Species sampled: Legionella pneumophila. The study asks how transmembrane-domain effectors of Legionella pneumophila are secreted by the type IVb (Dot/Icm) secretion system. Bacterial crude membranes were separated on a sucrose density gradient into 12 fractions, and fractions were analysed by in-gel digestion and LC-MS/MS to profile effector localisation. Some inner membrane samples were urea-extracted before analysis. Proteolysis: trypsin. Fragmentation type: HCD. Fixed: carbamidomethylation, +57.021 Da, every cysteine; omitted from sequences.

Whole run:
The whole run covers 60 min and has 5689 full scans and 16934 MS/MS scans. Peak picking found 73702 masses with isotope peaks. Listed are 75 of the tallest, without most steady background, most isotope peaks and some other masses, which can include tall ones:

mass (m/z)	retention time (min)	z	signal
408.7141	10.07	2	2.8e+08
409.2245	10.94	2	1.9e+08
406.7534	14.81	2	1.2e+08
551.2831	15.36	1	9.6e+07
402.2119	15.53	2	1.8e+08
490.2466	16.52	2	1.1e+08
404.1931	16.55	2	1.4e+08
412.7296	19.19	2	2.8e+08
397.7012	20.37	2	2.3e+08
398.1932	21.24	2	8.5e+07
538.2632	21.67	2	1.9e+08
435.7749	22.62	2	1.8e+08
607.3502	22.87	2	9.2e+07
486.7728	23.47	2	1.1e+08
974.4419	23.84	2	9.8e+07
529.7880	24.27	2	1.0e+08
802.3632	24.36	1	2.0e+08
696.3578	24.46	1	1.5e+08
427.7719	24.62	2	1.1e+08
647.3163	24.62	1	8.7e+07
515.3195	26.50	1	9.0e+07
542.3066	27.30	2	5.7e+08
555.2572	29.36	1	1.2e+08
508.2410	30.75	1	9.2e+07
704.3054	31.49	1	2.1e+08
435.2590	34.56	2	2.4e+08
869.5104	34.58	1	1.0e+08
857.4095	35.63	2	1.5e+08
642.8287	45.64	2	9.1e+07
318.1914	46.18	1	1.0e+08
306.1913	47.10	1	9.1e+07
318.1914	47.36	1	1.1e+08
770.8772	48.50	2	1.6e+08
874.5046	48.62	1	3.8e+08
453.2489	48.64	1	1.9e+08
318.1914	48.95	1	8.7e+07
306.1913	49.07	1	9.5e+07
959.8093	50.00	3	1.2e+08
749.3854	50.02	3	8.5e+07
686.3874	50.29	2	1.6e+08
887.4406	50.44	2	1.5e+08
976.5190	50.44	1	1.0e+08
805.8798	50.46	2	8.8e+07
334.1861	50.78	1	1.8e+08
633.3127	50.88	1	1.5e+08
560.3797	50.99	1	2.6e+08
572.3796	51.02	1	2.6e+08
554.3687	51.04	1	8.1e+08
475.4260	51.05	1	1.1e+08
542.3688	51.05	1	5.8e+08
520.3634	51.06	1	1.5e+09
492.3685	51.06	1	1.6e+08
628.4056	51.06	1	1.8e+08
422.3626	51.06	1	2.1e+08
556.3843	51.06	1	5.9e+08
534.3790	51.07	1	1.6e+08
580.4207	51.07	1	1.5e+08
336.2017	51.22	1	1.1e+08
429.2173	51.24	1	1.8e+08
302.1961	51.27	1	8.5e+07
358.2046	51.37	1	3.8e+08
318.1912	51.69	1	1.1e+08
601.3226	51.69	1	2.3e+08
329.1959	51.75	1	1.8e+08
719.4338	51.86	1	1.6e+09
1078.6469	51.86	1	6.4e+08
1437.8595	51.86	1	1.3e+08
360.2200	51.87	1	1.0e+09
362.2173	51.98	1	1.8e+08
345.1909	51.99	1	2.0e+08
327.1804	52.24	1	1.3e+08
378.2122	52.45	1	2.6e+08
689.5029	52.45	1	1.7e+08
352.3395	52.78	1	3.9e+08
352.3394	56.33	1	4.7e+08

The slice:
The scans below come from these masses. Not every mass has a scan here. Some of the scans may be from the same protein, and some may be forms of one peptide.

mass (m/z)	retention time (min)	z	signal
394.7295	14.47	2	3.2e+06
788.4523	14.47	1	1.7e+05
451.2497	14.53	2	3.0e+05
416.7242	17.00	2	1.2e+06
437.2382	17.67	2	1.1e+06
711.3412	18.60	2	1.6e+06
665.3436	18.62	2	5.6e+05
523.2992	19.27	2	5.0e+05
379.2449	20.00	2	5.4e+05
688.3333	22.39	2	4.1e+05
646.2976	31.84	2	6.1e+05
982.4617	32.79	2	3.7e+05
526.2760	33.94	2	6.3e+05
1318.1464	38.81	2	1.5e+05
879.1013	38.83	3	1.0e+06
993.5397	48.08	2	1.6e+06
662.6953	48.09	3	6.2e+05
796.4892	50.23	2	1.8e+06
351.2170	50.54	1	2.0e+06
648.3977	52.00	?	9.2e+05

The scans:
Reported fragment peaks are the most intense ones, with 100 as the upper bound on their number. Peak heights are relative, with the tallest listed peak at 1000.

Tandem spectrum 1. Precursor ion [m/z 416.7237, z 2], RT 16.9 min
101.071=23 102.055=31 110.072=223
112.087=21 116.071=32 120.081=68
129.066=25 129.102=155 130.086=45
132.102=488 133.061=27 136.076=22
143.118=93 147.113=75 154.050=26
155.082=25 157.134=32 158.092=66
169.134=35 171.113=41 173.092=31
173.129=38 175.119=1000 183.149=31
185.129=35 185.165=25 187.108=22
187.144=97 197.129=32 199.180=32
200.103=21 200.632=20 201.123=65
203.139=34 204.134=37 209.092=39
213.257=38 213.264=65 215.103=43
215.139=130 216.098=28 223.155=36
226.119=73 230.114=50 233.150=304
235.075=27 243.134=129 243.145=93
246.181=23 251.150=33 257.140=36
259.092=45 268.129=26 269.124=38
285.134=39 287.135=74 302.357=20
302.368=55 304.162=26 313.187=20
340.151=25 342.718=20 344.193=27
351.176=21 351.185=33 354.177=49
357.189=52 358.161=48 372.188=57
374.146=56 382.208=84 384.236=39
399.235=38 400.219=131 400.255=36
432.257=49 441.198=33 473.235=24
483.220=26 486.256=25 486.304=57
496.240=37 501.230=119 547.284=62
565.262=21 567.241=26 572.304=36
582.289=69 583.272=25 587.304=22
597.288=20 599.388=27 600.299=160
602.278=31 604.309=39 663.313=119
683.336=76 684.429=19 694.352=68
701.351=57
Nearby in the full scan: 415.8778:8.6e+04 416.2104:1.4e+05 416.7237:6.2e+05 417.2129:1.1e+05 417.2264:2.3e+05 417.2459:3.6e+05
Leading candidate: NKEEVTI
Estimated probability: 0.75
Peak labels: 102.055 Imm-E; 132.102 y1; 215.139 y2-H2O; 226.119 b2-NH3; 233.150 y2; 243.145 b2; 340.151 int. EEV-H2O; 344.193 a3; 351.176 b6^2; 354.177 b3-H2O; 358.161 int. EEV; 372.188 b3; 473.235 a4; 483.220 b4-H2O; 486.256 int. KEEV; 501.230 b4; 572.304 a5; 582.289 b5-H2O; 583.272 b5-NH3; 600.299 b5; 683.336 b6-H2O; 701.351 b6

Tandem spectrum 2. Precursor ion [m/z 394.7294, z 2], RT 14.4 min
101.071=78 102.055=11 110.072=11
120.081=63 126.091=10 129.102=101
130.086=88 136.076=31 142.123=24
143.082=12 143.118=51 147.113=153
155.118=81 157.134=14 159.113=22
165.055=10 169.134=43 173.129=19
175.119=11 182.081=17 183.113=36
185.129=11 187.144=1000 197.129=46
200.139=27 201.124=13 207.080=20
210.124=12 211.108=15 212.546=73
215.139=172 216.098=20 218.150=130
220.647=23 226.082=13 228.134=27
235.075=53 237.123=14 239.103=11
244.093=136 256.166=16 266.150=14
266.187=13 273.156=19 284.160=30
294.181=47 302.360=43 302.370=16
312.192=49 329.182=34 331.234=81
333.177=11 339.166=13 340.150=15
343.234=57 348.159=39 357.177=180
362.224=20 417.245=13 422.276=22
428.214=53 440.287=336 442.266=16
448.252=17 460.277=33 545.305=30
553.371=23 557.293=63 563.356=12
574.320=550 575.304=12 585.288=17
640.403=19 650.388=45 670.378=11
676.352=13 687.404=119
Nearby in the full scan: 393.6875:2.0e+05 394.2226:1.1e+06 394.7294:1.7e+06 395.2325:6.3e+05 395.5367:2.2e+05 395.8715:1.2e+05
Leading candidate: TLNELAK
Estimated probability: 0.99
Peak labels: 102.055 Imm-E; 129.102 y1-H2O; 130.086 y1-NH3; 147.113 y1; 157.134 int. LA-CO; 185.129 int. LA; 187.144 a2; 197.129 b2-H2O; 200.139 y2-H2O; 201.124 y2-NH3; 215.139 b2; 216.098 int. NE-CO; 218.150 y2; 226.082 int. NE-H2O; 228.134 int. LN; 244.093 int. NE; 329.182 b3; 331.234 y3; 339.166 int. LNE-H2O; 357.177 int. LNE; 428.214 int. NELA; 442.266 y4-H2O; 460.277 y4; 557.293 y5-NH3; 574.320 y5; 670.378 y6-NH3; 687.404 y6

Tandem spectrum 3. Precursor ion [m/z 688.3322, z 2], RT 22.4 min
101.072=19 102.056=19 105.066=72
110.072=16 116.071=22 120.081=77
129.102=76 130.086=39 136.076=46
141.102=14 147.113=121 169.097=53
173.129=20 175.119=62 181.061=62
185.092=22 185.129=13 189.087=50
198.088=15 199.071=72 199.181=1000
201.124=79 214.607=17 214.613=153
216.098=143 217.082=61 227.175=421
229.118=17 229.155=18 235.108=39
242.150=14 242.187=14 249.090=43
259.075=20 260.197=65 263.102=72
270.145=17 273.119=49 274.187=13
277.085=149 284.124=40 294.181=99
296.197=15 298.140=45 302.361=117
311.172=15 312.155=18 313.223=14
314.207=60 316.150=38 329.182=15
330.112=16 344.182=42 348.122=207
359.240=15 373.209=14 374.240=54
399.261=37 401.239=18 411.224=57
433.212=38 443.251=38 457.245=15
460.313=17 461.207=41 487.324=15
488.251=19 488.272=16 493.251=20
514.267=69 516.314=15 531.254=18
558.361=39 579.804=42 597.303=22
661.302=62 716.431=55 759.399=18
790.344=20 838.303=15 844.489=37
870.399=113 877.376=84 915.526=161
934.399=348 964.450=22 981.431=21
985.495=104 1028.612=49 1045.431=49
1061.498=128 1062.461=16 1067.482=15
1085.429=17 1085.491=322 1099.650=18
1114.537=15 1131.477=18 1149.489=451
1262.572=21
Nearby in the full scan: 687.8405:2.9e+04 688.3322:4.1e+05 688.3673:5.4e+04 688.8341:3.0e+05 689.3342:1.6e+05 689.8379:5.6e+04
Leading candidate: IISQGSEM(ox)GYFK
Estimated probability: 0.99
Peak labels: 101.072 Imm-Q; 102.056 Imm-E; 120.081 Imm-F; 129.102 y1-H2O; 130.086 y1-NH3; 136.076 Imm-Y; 147.113 y1; 173.129 int. IS-CO; 189.087 int. SE-CO; 198.088 int. SQ-H2O; 199.071 int. SE-H2O; 199.181 a2; 201.124 int. IS; 216.098 int. SQ; 217.082 int. SE; 227.175 b2; 273.119 int. SQG; 294.181 y2; 296.197 b3-H2O; 311.172 int. ISQ-H2O; 314.207 b3; 329.182 int. ISQ; 457.245 y3; 514.267 y4; 597.303 y5-CH4SO; 661.302 y5; 790.344 y6; 870.399 y8-CH4SO; 877.376 y7; 934.399 y8; 1045.431 y9-NH3; 1062.461 y9; 1085.491 y10-CH4SO; 1131.477 y10-H2O; 1149.489 y10; 1262.572 y11
Looks chimeric with: M(ox)EAIAQSAAIGAVK [z=2] - 277.085 b2; 348.122 b3; 374.240 y4; 461.207 b4; 487.324 y5; 558.361 y6; 716.431 y8; 844.489 y9; 915.526 y10; 1028.612 y11; 1099.650 y12

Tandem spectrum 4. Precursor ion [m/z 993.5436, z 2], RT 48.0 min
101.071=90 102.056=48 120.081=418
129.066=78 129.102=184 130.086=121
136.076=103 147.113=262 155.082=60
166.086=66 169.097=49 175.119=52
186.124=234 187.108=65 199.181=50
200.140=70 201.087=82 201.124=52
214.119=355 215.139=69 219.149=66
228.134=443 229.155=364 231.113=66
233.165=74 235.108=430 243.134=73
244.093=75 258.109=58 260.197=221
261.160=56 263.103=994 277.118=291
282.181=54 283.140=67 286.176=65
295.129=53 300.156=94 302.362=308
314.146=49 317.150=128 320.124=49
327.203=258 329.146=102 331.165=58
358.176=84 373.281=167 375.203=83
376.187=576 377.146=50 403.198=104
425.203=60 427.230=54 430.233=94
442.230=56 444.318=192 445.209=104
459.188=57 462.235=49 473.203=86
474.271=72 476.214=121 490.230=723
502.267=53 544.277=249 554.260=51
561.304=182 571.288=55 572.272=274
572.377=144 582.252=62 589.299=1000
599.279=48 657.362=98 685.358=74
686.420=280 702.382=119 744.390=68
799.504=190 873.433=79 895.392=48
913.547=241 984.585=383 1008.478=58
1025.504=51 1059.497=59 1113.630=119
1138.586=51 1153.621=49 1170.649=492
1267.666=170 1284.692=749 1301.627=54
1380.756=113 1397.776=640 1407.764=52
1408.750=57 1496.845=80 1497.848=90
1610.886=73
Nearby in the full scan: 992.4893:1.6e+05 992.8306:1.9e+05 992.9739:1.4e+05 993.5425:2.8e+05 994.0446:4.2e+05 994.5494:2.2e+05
Leading candidate: DFINVINGEANLNQALIK
Estimated probability: 0.90
Peak labels: 101.071 Imm-Q; 102.056 Imm-E; 120.081 Imm-F; 129.102 y1-H2O; 130.086 y1-NH3; 147.113 y1; 186.124 int. NV-CO; 200.140 int. IN-CO; 201.087 int. EA; 214.119 int. NV; 228.134 int. IN; 233.165 int. FI-CO; 235.108 a2; 258.109 int. GEA; 260.197 y2; 261.160 int. FI; 263.103 b2; 314.146 int. NQA; 327.203 int. INV; 358.176 b3-H2O; 373.281 y3; 375.203 int. FIN; 376.187 b3; 427.230 int. LNQA; 444.318 y4; 462.235 a4; 473.203 b4-NH3; 474.271 int. FINV; 490.230 b4; 561.304 a5; 571.288 b5-H2O; 572.272 b5-NH3; 572.377 y5; 589.299 b5; 685.358 b6-NH3; 686.420 y6; 702.382 b6; 799.504 y7; 913.547 y8; 984.585 y9; 1113.630 y10; 1153.621 y11-NH3; 1170.649 y11; 1267.666 y12-NH3; 1284.692 y12; 1380.756 y13-NH3; 1397.776 y13; 1496.845 y14; 1497.848 y14+i; 1610.886 y15

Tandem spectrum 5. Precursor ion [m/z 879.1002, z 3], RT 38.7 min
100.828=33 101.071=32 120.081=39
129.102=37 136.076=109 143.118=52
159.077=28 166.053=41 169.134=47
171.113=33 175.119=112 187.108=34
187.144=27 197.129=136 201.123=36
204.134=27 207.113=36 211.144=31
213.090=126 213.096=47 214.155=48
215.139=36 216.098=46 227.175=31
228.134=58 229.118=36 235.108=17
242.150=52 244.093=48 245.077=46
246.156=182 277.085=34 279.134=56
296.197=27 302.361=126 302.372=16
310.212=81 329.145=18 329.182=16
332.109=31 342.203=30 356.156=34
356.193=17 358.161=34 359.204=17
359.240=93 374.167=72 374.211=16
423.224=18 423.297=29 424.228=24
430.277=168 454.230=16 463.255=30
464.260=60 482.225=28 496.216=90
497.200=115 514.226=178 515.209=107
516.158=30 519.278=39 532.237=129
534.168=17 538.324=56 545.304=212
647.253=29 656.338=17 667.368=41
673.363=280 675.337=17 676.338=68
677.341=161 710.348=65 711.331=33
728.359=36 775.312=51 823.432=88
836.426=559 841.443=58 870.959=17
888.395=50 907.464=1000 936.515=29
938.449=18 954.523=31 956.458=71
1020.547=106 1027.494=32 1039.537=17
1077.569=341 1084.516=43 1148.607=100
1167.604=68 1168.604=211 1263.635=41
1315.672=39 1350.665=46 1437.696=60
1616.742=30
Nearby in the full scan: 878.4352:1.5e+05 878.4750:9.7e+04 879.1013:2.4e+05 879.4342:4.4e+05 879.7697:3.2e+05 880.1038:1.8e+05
Leading candidate: ASNTGTPVILDESSDAGIAYQDAIAR
Estimated probability: 0.99
Peak labels: 101.071 Imm-Q; 136.076 Imm-Y; 143.118 int. GI-CO; 159.077 b2; 169.134 int. PV-CO; 171.113 int. GI; 175.119 y1; 197.129 int. PV; 201.123 int. LD-CO; 207.113 int. AY-CO; 216.098 int. NT; 227.175 int. IL; 229.118 int. LD; 235.108 int. AY; 242.150 int. AGI; 244.093 int. QD; 245.077 int. DE; 246.156 y2; 310.212 int. PVI; 332.109 int. DES; 342.203 int. ILD; 356.156 b4-H2O; 358.161 int. LDE; 359.240 y3; 374.167 b4; 423.297 int. PVIL; 430.277 y4; 514.226 b6-H2O; 515.209 b6-NH3; 532.237 b6; 538.324 int. PVILD; 545.304 y5; 656.338 y6-NH3; 667.368 int. PVILDE; 673.363 y6; 710.348 b8-H2O; 711.331 b8-NH3; 728.359 b8; 823.432 b9-H2O; 836.426 y7; 841.443 b9; 907.464 y8; 936.515 b10-H2O; 954.523 b10; 1020.547 y9; 1077.569 y10; 1148.607 y11; 1263.635 y12; 1350.665 y13; 1437.696 y14

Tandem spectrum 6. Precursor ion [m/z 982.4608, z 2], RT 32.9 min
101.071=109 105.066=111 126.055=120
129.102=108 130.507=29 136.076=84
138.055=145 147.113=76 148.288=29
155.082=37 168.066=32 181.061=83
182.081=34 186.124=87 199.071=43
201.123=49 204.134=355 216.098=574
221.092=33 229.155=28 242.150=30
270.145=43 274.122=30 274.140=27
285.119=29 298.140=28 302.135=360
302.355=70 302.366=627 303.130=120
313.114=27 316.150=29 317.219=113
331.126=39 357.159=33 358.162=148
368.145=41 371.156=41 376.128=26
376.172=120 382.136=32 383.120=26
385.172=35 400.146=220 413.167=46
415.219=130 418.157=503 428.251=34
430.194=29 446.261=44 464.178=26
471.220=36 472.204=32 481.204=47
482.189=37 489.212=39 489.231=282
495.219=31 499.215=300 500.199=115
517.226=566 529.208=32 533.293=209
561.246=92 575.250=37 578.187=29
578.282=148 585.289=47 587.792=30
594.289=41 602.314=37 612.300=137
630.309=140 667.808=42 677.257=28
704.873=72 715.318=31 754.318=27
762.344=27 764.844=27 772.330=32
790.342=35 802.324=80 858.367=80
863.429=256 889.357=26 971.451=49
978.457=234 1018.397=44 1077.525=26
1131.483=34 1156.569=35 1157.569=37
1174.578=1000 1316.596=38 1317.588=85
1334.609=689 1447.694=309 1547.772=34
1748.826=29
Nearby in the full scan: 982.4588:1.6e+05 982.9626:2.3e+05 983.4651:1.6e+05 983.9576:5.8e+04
Leading candidate: SQSDVICPVDGCISEIGK
Estimated probability: 0.99
Peak labels: 101.071 Imm-Q; 129.102 y1-H2O; 147.113 y1; 186.124 y2-H2O; 199.071 b2-NH3; 201.123 int. IS; 204.134 y2; 216.098 b2; 274.122 int. IC; 285.119 b3-H2O; 302.135 int. SDV; 303.130 b3; 313.114 int. QSD-H2O; 317.219 y3; 331.126 int. QSD; 357.159 int. CPV; 400.146 b4-H2O; 415.219 int. SDVI; 418.157 b4; 428.251 y4-H2O; 430.194 int. QSDV; 446.261 y4; 489.231 a5; 499.215 b5-H2O; 500.199 b5-NH3; 517.226 b5; 529.208 int. PVDGC; 533.293 y5; 587.792 y11^2; 602.314 a6; 612.300 b6-H2O; 630.309 b6; 667.808 y12^2; 762.344 a7; 772.330 b7-H2O; 790.342 b7; 863.429 y8; 978.457 y9; 1077.525 y10; 1156.569 y11-H2O; 1157.569 y11-H2O+i; 1174.578 y11; 1316.596 y12-H2O; 1317.588 y12-NH3; 1334.609 y12; 1447.694 y13; 1748.826 y16

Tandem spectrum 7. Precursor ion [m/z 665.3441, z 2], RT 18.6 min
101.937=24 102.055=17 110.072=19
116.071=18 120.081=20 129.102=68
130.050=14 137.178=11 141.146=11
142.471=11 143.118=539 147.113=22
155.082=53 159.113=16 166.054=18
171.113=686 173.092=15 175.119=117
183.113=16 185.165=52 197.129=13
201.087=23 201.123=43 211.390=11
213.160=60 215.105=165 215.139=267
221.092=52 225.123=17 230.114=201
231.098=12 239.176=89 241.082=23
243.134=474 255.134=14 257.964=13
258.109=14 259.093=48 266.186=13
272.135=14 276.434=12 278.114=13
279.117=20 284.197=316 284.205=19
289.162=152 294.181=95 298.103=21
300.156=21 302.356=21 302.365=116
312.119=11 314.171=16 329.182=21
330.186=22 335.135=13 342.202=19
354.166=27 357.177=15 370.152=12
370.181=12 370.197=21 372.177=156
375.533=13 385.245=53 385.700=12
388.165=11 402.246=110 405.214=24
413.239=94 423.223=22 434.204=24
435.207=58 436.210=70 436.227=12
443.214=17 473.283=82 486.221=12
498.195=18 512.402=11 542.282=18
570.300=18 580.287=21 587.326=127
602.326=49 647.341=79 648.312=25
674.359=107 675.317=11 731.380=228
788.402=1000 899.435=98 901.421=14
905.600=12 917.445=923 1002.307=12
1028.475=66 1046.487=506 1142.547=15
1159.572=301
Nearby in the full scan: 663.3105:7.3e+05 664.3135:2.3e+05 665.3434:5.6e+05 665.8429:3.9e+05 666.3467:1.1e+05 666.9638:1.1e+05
Leading candidate: AVLEEGGSNALNR
Estimated probability: 0.99
Peak labels: 102.055 Imm-E; 143.118 a2; 171.113 b2; 175.119 y1; 185.165 int. VL-CO; 213.160 int. VL; 215.139 int. LE-CO; 225.123 int. LE-H2O; 231.098 int. EE-CO; 241.082 int. EE-H2O; 243.134 int. LE; 259.093 int. EE; 266.186 b3-H2O; 272.135 y2-NH3; 284.197 b3; 289.162 y2; 342.202 int. VLE; 354.166 int. LEE-H2O; 372.177 int. LEE; 385.245 a4; 385.700 y8-H2O^2; 402.246 y3; 413.239 b4; 473.283 y4; 542.282 b5; 570.300 y5-NH3; 580.287 y11^2; 587.326 y5; 674.359 y6; 731.380 y7; 788.402 y8; 899.435 y9-H2O; 917.445 y9; 1028.475 y10-H2O; 1046.487 y10; 1142.547 y11-NH3; 1159.572 y11

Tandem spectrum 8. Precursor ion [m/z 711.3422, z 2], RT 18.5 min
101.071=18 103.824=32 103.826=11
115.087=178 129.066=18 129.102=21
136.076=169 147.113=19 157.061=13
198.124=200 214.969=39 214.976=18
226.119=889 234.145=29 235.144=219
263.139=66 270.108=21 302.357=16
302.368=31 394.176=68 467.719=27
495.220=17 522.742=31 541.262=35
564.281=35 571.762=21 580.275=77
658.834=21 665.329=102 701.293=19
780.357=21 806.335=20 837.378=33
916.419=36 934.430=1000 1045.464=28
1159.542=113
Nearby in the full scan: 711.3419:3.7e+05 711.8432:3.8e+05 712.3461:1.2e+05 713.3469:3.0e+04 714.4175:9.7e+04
Leading candidate: VYPQPGDTGICSK
Estimated probability: 0.99
Peak labels: 101.071 Imm-Q; 129.102 y1-H2O; 136.076 Imm-Y; 147.113 y1; 198.124 int. PQ-CO; 226.119 int. PQ; 234.145 y2; 235.144 a2; 263.139 b2; 270.108 int. PGD; 394.176 y3; 467.719 y9^2; 495.220 int. PQPGD; 522.742 y10-H2O^2; 541.262 int. PGDTGI; 564.281 y5; 571.762 y11-NH3^2; 580.275 y11^2; 665.329 y6; 780.357 y7; 837.378 y8; 916.419 y9-H2O; 934.430 y9; 1045.464 y10-NH3; 1159.542 y11

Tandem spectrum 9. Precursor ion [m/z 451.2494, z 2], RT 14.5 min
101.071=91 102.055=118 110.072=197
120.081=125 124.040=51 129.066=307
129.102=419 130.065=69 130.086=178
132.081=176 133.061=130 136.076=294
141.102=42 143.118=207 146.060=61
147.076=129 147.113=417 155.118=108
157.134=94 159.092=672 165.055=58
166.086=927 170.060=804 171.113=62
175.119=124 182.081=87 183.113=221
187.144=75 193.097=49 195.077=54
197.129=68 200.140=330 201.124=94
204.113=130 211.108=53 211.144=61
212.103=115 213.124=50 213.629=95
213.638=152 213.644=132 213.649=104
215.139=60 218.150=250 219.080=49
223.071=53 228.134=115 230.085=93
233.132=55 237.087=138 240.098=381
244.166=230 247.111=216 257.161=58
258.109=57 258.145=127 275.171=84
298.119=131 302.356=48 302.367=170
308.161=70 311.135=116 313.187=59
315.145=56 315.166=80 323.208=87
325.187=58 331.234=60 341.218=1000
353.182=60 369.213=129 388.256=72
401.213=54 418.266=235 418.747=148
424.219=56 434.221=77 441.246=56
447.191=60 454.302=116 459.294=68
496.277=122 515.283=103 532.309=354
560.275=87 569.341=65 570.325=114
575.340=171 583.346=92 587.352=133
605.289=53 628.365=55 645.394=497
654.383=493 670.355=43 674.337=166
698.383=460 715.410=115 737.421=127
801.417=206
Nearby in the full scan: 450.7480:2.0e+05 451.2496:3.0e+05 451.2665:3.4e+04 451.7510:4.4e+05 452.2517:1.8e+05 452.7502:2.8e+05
Leading candidate: WQQALQK
Estimated probability: 0.98
Peak labels: 101.071 Imm-Q; 129.102 y1-H2O; 130.086 y1-NH3; 147.113 y1; 159.092 Imm-W; 257.161 y2-H2O; 258.145 y2-NH3; 275.171 y2; 298.119 b2-NH3; 315.145 b2; 388.256 y3; 459.294 y4; 570.325 y5-NH3; 587.352 y5; 698.383 y6-NH3; 715.410 y6

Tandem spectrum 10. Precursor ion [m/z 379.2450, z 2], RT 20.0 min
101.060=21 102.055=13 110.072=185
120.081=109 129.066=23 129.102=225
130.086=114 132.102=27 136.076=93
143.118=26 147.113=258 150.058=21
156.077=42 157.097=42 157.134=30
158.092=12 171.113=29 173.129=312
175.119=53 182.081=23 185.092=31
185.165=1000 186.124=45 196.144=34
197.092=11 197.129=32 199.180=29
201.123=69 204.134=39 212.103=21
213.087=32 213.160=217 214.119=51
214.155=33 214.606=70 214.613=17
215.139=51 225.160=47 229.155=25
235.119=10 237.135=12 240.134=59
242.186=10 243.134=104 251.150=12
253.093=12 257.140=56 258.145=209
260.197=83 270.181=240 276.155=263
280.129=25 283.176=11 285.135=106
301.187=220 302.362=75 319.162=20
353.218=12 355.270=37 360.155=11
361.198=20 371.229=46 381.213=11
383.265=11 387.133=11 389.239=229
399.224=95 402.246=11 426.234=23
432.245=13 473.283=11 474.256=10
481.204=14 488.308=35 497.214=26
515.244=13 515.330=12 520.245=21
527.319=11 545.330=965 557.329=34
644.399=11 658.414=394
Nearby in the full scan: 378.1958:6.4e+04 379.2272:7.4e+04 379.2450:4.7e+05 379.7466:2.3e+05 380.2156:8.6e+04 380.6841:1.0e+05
Leading candidate: VLGVIEK
Estimated probability: 0.99
Peak labels: 102.055 Imm-E; 129.102 y1-H2O; 130.086 y1-NH3; 143.118 int. LG-CO; 147.113 y1; 157.097 int. GV; 171.113 int. LG; 185.165 a2; 213.160 b2; 215.139 int. IE-CO; 242.186 a3; 243.134 int. IE; 258.145 y2-H2O; 270.181 b3; 276.155 y2; 371.229 y3-H2O; 383.265 int. LGVI; 389.239 y3; 399.224 int. GVIE; 488.308 y4; 527.319 y5-H2O; 545.330 y5; 658.414 y6

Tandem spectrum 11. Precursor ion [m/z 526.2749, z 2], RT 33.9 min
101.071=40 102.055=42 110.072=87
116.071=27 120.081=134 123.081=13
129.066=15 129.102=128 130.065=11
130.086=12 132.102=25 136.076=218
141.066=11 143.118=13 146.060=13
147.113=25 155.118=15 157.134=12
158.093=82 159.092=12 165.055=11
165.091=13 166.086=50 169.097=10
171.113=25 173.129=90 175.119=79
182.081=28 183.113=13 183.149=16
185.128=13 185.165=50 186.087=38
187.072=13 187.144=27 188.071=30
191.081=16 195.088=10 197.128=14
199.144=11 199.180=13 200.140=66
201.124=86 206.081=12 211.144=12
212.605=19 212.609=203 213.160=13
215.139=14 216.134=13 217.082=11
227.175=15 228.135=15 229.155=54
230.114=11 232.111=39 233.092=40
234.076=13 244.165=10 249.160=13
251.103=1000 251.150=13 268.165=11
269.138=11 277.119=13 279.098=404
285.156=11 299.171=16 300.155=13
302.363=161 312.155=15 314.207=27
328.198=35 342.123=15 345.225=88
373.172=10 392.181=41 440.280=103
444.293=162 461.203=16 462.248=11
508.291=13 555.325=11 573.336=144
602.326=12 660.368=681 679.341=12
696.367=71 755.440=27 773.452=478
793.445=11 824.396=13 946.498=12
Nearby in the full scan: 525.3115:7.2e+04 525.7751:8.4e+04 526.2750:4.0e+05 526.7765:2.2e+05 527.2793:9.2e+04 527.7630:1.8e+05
Leading candidate: DYLSEVGIR
Estimated probability: 0.99
Peak labels: 102.055 Imm-E; 136.076 Imm-Y; 143.118 int. GI-CO; 158.093 y1-NH3; 171.113 int. GI; 173.129 int. LS-CO; 175.119 y1; 183.113 int. LS-H2O; 201.124 int. LS; 217.082 int. SE; 251.103 a2; 279.098 b2; 328.198 y3-NH3; 345.225 y3; 373.172 int. SEVG; 392.181 b3; 444.293 y4; 461.203 b4-H2O; 555.325 y5-H2O; 573.336 y5; 660.368 y6; 755.440 y7-H2O; 773.452 y7

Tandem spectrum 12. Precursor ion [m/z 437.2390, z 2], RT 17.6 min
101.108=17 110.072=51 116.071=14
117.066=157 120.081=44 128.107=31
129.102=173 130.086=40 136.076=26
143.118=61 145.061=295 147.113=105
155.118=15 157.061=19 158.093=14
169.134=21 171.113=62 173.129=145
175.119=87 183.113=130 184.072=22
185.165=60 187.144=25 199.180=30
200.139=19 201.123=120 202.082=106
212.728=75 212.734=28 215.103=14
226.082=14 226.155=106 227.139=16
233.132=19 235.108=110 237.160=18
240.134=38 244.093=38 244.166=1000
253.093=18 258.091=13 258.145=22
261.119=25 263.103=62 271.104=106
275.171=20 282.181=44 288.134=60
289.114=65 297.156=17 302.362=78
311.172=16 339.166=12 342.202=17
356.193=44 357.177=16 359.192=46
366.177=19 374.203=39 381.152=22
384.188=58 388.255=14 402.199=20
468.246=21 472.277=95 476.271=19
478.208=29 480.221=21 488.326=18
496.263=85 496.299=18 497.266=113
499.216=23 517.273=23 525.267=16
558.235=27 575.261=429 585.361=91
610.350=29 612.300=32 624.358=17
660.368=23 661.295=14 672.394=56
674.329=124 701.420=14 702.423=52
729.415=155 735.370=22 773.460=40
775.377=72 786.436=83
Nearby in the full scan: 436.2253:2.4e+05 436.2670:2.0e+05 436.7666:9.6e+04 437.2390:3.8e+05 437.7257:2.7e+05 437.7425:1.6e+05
Leading candidate: SGGSILDPK
Estimated probability: 0.99
Peak labels: 101.108 Imm-K; 117.066 a2; 129.102 y1-H2O; 130.086 y1-NH3; 145.061 b2; 147.113 y1; 173.129 int. SI-CO; 183.113 int. SI-H2O; 184.072 b3-H2O; 201.123 int. SI; 202.082 b3; 226.155 y2-H2O; 227.139 y2-NH3; 240.134 int. GSI-H2O; 244.166 y2; 258.145 int. GSI; 261.119 a4; 271.104 b4-H2O; 289.114 b4; 342.202 int. ILD; 359.192 y3; 374.203 a5; 384.188 b5-H2O; 402.199 b5; 472.277 y4; 585.361 y5; 612.300 b7-H2O; 672.394 y6; 729.415 y7; 786.436 y8

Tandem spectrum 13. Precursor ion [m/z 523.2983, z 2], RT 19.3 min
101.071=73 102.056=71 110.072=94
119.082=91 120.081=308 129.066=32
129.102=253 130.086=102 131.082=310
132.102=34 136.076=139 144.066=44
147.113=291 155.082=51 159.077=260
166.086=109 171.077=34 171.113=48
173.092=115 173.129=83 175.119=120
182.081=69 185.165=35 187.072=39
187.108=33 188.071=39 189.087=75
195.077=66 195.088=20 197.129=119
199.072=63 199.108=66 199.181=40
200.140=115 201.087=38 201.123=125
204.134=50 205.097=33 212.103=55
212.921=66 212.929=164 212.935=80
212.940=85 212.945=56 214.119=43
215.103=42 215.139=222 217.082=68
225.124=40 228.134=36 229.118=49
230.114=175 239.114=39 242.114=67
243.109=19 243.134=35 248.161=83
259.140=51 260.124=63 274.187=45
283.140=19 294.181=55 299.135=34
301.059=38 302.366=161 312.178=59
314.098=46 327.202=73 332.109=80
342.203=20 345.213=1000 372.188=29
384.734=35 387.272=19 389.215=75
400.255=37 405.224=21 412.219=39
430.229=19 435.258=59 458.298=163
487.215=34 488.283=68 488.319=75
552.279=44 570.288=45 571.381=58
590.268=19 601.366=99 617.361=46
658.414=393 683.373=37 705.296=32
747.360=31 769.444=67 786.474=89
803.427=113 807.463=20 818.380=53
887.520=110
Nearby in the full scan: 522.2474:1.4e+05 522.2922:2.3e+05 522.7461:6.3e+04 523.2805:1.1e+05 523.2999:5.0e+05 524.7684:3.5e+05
Leading candidate: SATQSIIPTK
Estimated probability: 0.99
Peak labels: 101.071 Imm-Q; 129.102 y1-H2O; 130.086 y1-NH3; 131.082 a2; 147.113 y1; 159.077 b2; 242.114 b3-H2O; 248.161 y2; 260.124 b3; 327.202 y3-H2O; 345.213 y3; 384.734 y7-H2O^2; 430.229 int. TQSI; 435.258 y8-H2O^2; 458.298 y4; 570.288 b6-H2O; 571.381 y5; 658.414 y6; 683.373 b7-H2O; 769.444 y7-NH3; 786.474 y7; 887.520 y8

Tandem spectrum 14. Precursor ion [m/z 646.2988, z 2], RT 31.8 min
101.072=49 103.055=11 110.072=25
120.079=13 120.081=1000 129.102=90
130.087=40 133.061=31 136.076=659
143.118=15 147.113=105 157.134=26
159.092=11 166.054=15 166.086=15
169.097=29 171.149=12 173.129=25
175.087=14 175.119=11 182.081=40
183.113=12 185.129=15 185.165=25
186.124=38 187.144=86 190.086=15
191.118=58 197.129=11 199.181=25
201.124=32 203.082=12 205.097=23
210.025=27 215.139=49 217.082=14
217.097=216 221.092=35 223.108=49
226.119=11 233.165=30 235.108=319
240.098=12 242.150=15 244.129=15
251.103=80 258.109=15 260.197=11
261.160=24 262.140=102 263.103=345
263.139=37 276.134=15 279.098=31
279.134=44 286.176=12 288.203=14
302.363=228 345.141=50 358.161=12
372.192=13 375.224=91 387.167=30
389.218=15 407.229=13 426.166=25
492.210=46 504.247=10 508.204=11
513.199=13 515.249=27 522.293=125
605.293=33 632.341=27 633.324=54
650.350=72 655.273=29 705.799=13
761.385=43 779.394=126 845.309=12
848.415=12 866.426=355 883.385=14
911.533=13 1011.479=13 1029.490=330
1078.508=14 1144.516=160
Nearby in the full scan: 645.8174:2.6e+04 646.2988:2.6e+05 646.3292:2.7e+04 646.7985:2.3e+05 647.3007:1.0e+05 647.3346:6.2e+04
Leading candidate: FDYSEQFLDK
Estimated probability: 0.99
Peak labels: 101.072 Imm-Q; 120.081 Imm-F; 129.102 y1-H2O; 130.087 y1-NH3; 136.076 Imm-Y; 147.113 y1; 217.082 int. SE; 223.108 int. YS-CO; 233.165 int. FL-CO; 235.108 a2; 240.098 int. EQ-H2O; 244.129 y2-H2O; 251.103 int. YS; 258.109 int. EQ; 261.160 int. FL; 262.140 y2; 263.103 b2; 276.134 int. QF; 279.098 int. DY; 345.141 int. SEQ; 375.224 y3; 389.218 int. QFL; 426.166 b3; 492.210 int. SEQF; 504.247 int. QFLD; 508.204 int. YSEQ; 513.199 b4; 515.249 y8^2; 522.293 y4; 632.341 y5-H2O; 633.324 y5-NH3; 650.350 y5; 761.385 y6-H2O; 779.394 y6; 848.415 y7-H2O; 866.426 y7; 1011.479 y8-H2O; 1029.490 y8; 1144.516 y9

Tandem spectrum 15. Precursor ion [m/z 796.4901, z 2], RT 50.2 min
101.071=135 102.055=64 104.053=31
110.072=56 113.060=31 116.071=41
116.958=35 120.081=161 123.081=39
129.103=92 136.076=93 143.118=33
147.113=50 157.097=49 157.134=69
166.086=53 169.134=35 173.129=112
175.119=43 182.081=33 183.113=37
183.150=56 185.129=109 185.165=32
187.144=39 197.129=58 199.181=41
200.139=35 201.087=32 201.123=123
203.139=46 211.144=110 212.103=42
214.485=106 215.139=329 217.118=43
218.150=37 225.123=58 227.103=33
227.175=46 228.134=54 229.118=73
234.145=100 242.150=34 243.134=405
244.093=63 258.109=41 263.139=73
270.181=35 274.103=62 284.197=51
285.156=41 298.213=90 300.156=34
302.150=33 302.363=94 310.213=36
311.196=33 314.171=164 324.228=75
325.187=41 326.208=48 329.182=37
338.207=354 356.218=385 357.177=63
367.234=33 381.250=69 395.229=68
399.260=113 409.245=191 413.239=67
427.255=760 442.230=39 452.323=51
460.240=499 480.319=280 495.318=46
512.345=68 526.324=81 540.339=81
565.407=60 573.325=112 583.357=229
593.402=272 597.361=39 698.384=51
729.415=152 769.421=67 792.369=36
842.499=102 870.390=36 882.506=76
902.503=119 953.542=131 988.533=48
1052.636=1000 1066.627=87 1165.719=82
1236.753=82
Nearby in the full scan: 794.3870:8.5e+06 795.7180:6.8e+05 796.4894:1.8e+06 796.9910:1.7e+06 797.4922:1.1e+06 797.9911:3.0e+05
Leading candidate: EILAIPLIGVIPESK
Estimated probability: 0.99
Peak labels: 102.055 a1; 129.103 y1-H2O; 147.113 y1; 157.097 int. GV; 157.134 int. LA-CO; 183.150 int. IP-CO; 185.129 int. LA; 199.181 int. IL-CO; 211.144 int. IP; 215.139 a2; 217.118 y2-NH3; 225.123 b2-H2O; 227.103 int. PE; 227.175 int. IL; 234.145 y2; 243.134 b2; 270.181 int. IGV; 284.197 int. LIG; 298.213 int. ILA; 310.213 int. VIP; 324.228 int. IPL; 338.207 b3-H2O; 356.218 b3; 367.234 int. GVIP; 381.250 int. PLIG; 399.260 a4; 409.245 b4-H2O; 413.239 y8-NH3^2; 427.255 b4; 442.230 y4-H2O; 460.240 y4; 480.319 int. PLIGV; 512.345 a5; 540.339 b5; 573.325 y5; 593.402 int. PLIGVI; 729.415 y7; 842.499 y8; 1052.636 y10; 1165.719 y11; 1236.753 y12

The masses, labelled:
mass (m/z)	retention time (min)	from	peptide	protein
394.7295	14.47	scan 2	TLNELAK	minD
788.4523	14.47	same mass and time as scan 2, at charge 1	TLNELAK	minD
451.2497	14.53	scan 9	WQQALQK	TIGR01777 family protein (A0AAN5Q259)
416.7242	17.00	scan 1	NKEEVTI (uncertain)	minD, if the peptide is right
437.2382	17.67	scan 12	SGGSILDPK	DUF2147 domain-containing protein (A0A129G507)
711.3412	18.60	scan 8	VYPQPGDTGICSK	DUF2147 domain-containing protein (A0A129G507)
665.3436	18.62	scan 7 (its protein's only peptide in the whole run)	AVLEEGGSNALNR	Mevalonate kinase (A0AAN5PK07) (rests on one peptide)
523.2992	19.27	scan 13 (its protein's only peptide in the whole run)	SATQSIIPTK	gap (rests on one peptide)
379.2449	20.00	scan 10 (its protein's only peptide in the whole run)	VLGVIEK	DUF3413 domain-containing protein (A0AAN5PH21) (rests on one peptide)
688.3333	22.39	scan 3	IISQGSEM(ox)GYFK	psd
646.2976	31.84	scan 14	FDYSEQFLDK	psd
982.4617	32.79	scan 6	SQSDVICPVDGCISEIGK	psd
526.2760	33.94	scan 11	DYLSEVGIR	TIGR01777 family protein (A0AAN5Q259)
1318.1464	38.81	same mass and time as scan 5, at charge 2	ASNTGTPVILDESSDAGIAYQDAIAR	minD
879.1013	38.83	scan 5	ASNTGTPVILDESSDAGIAYQDAIAR	minD
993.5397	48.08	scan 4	DFINVINGEANLNQALIK	minD
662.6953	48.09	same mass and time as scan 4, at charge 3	DFINVINGEANLNQALIK	minD
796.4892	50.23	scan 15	EILAIPLIGVIPESK	minD
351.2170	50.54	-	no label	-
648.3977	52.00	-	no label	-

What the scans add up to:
- Scans 2, 4, 5 and 15: 4 peptides of Septum site-determining protein MinD (minD, Q5ZUR8). These scans cover residues 59-76, 105-111, 200-214 and 219-244 of its 276 residues. Scan 1 may belong here too.
- Scans 3, 6 and 14: 3 peptides of Phosphatidylserine decarboxylase proenzyme (psd, Q5ZRA9). These scans cover residues 80-97 and 225-246 of its 283 residues.
- Scans 8 and 12: 2 peptides of DUF2147 domain-containing protein (JBJ86_09420, A0A129G507). These scans cover residues 61-73 and 101-109 of its 144 residues.
- Scans 9 and 11: 2 peptides of TIGR01777 family protein (JBK99_06135, A0AAN5Q259). These scans cover residues 141-156 of its 308 residues.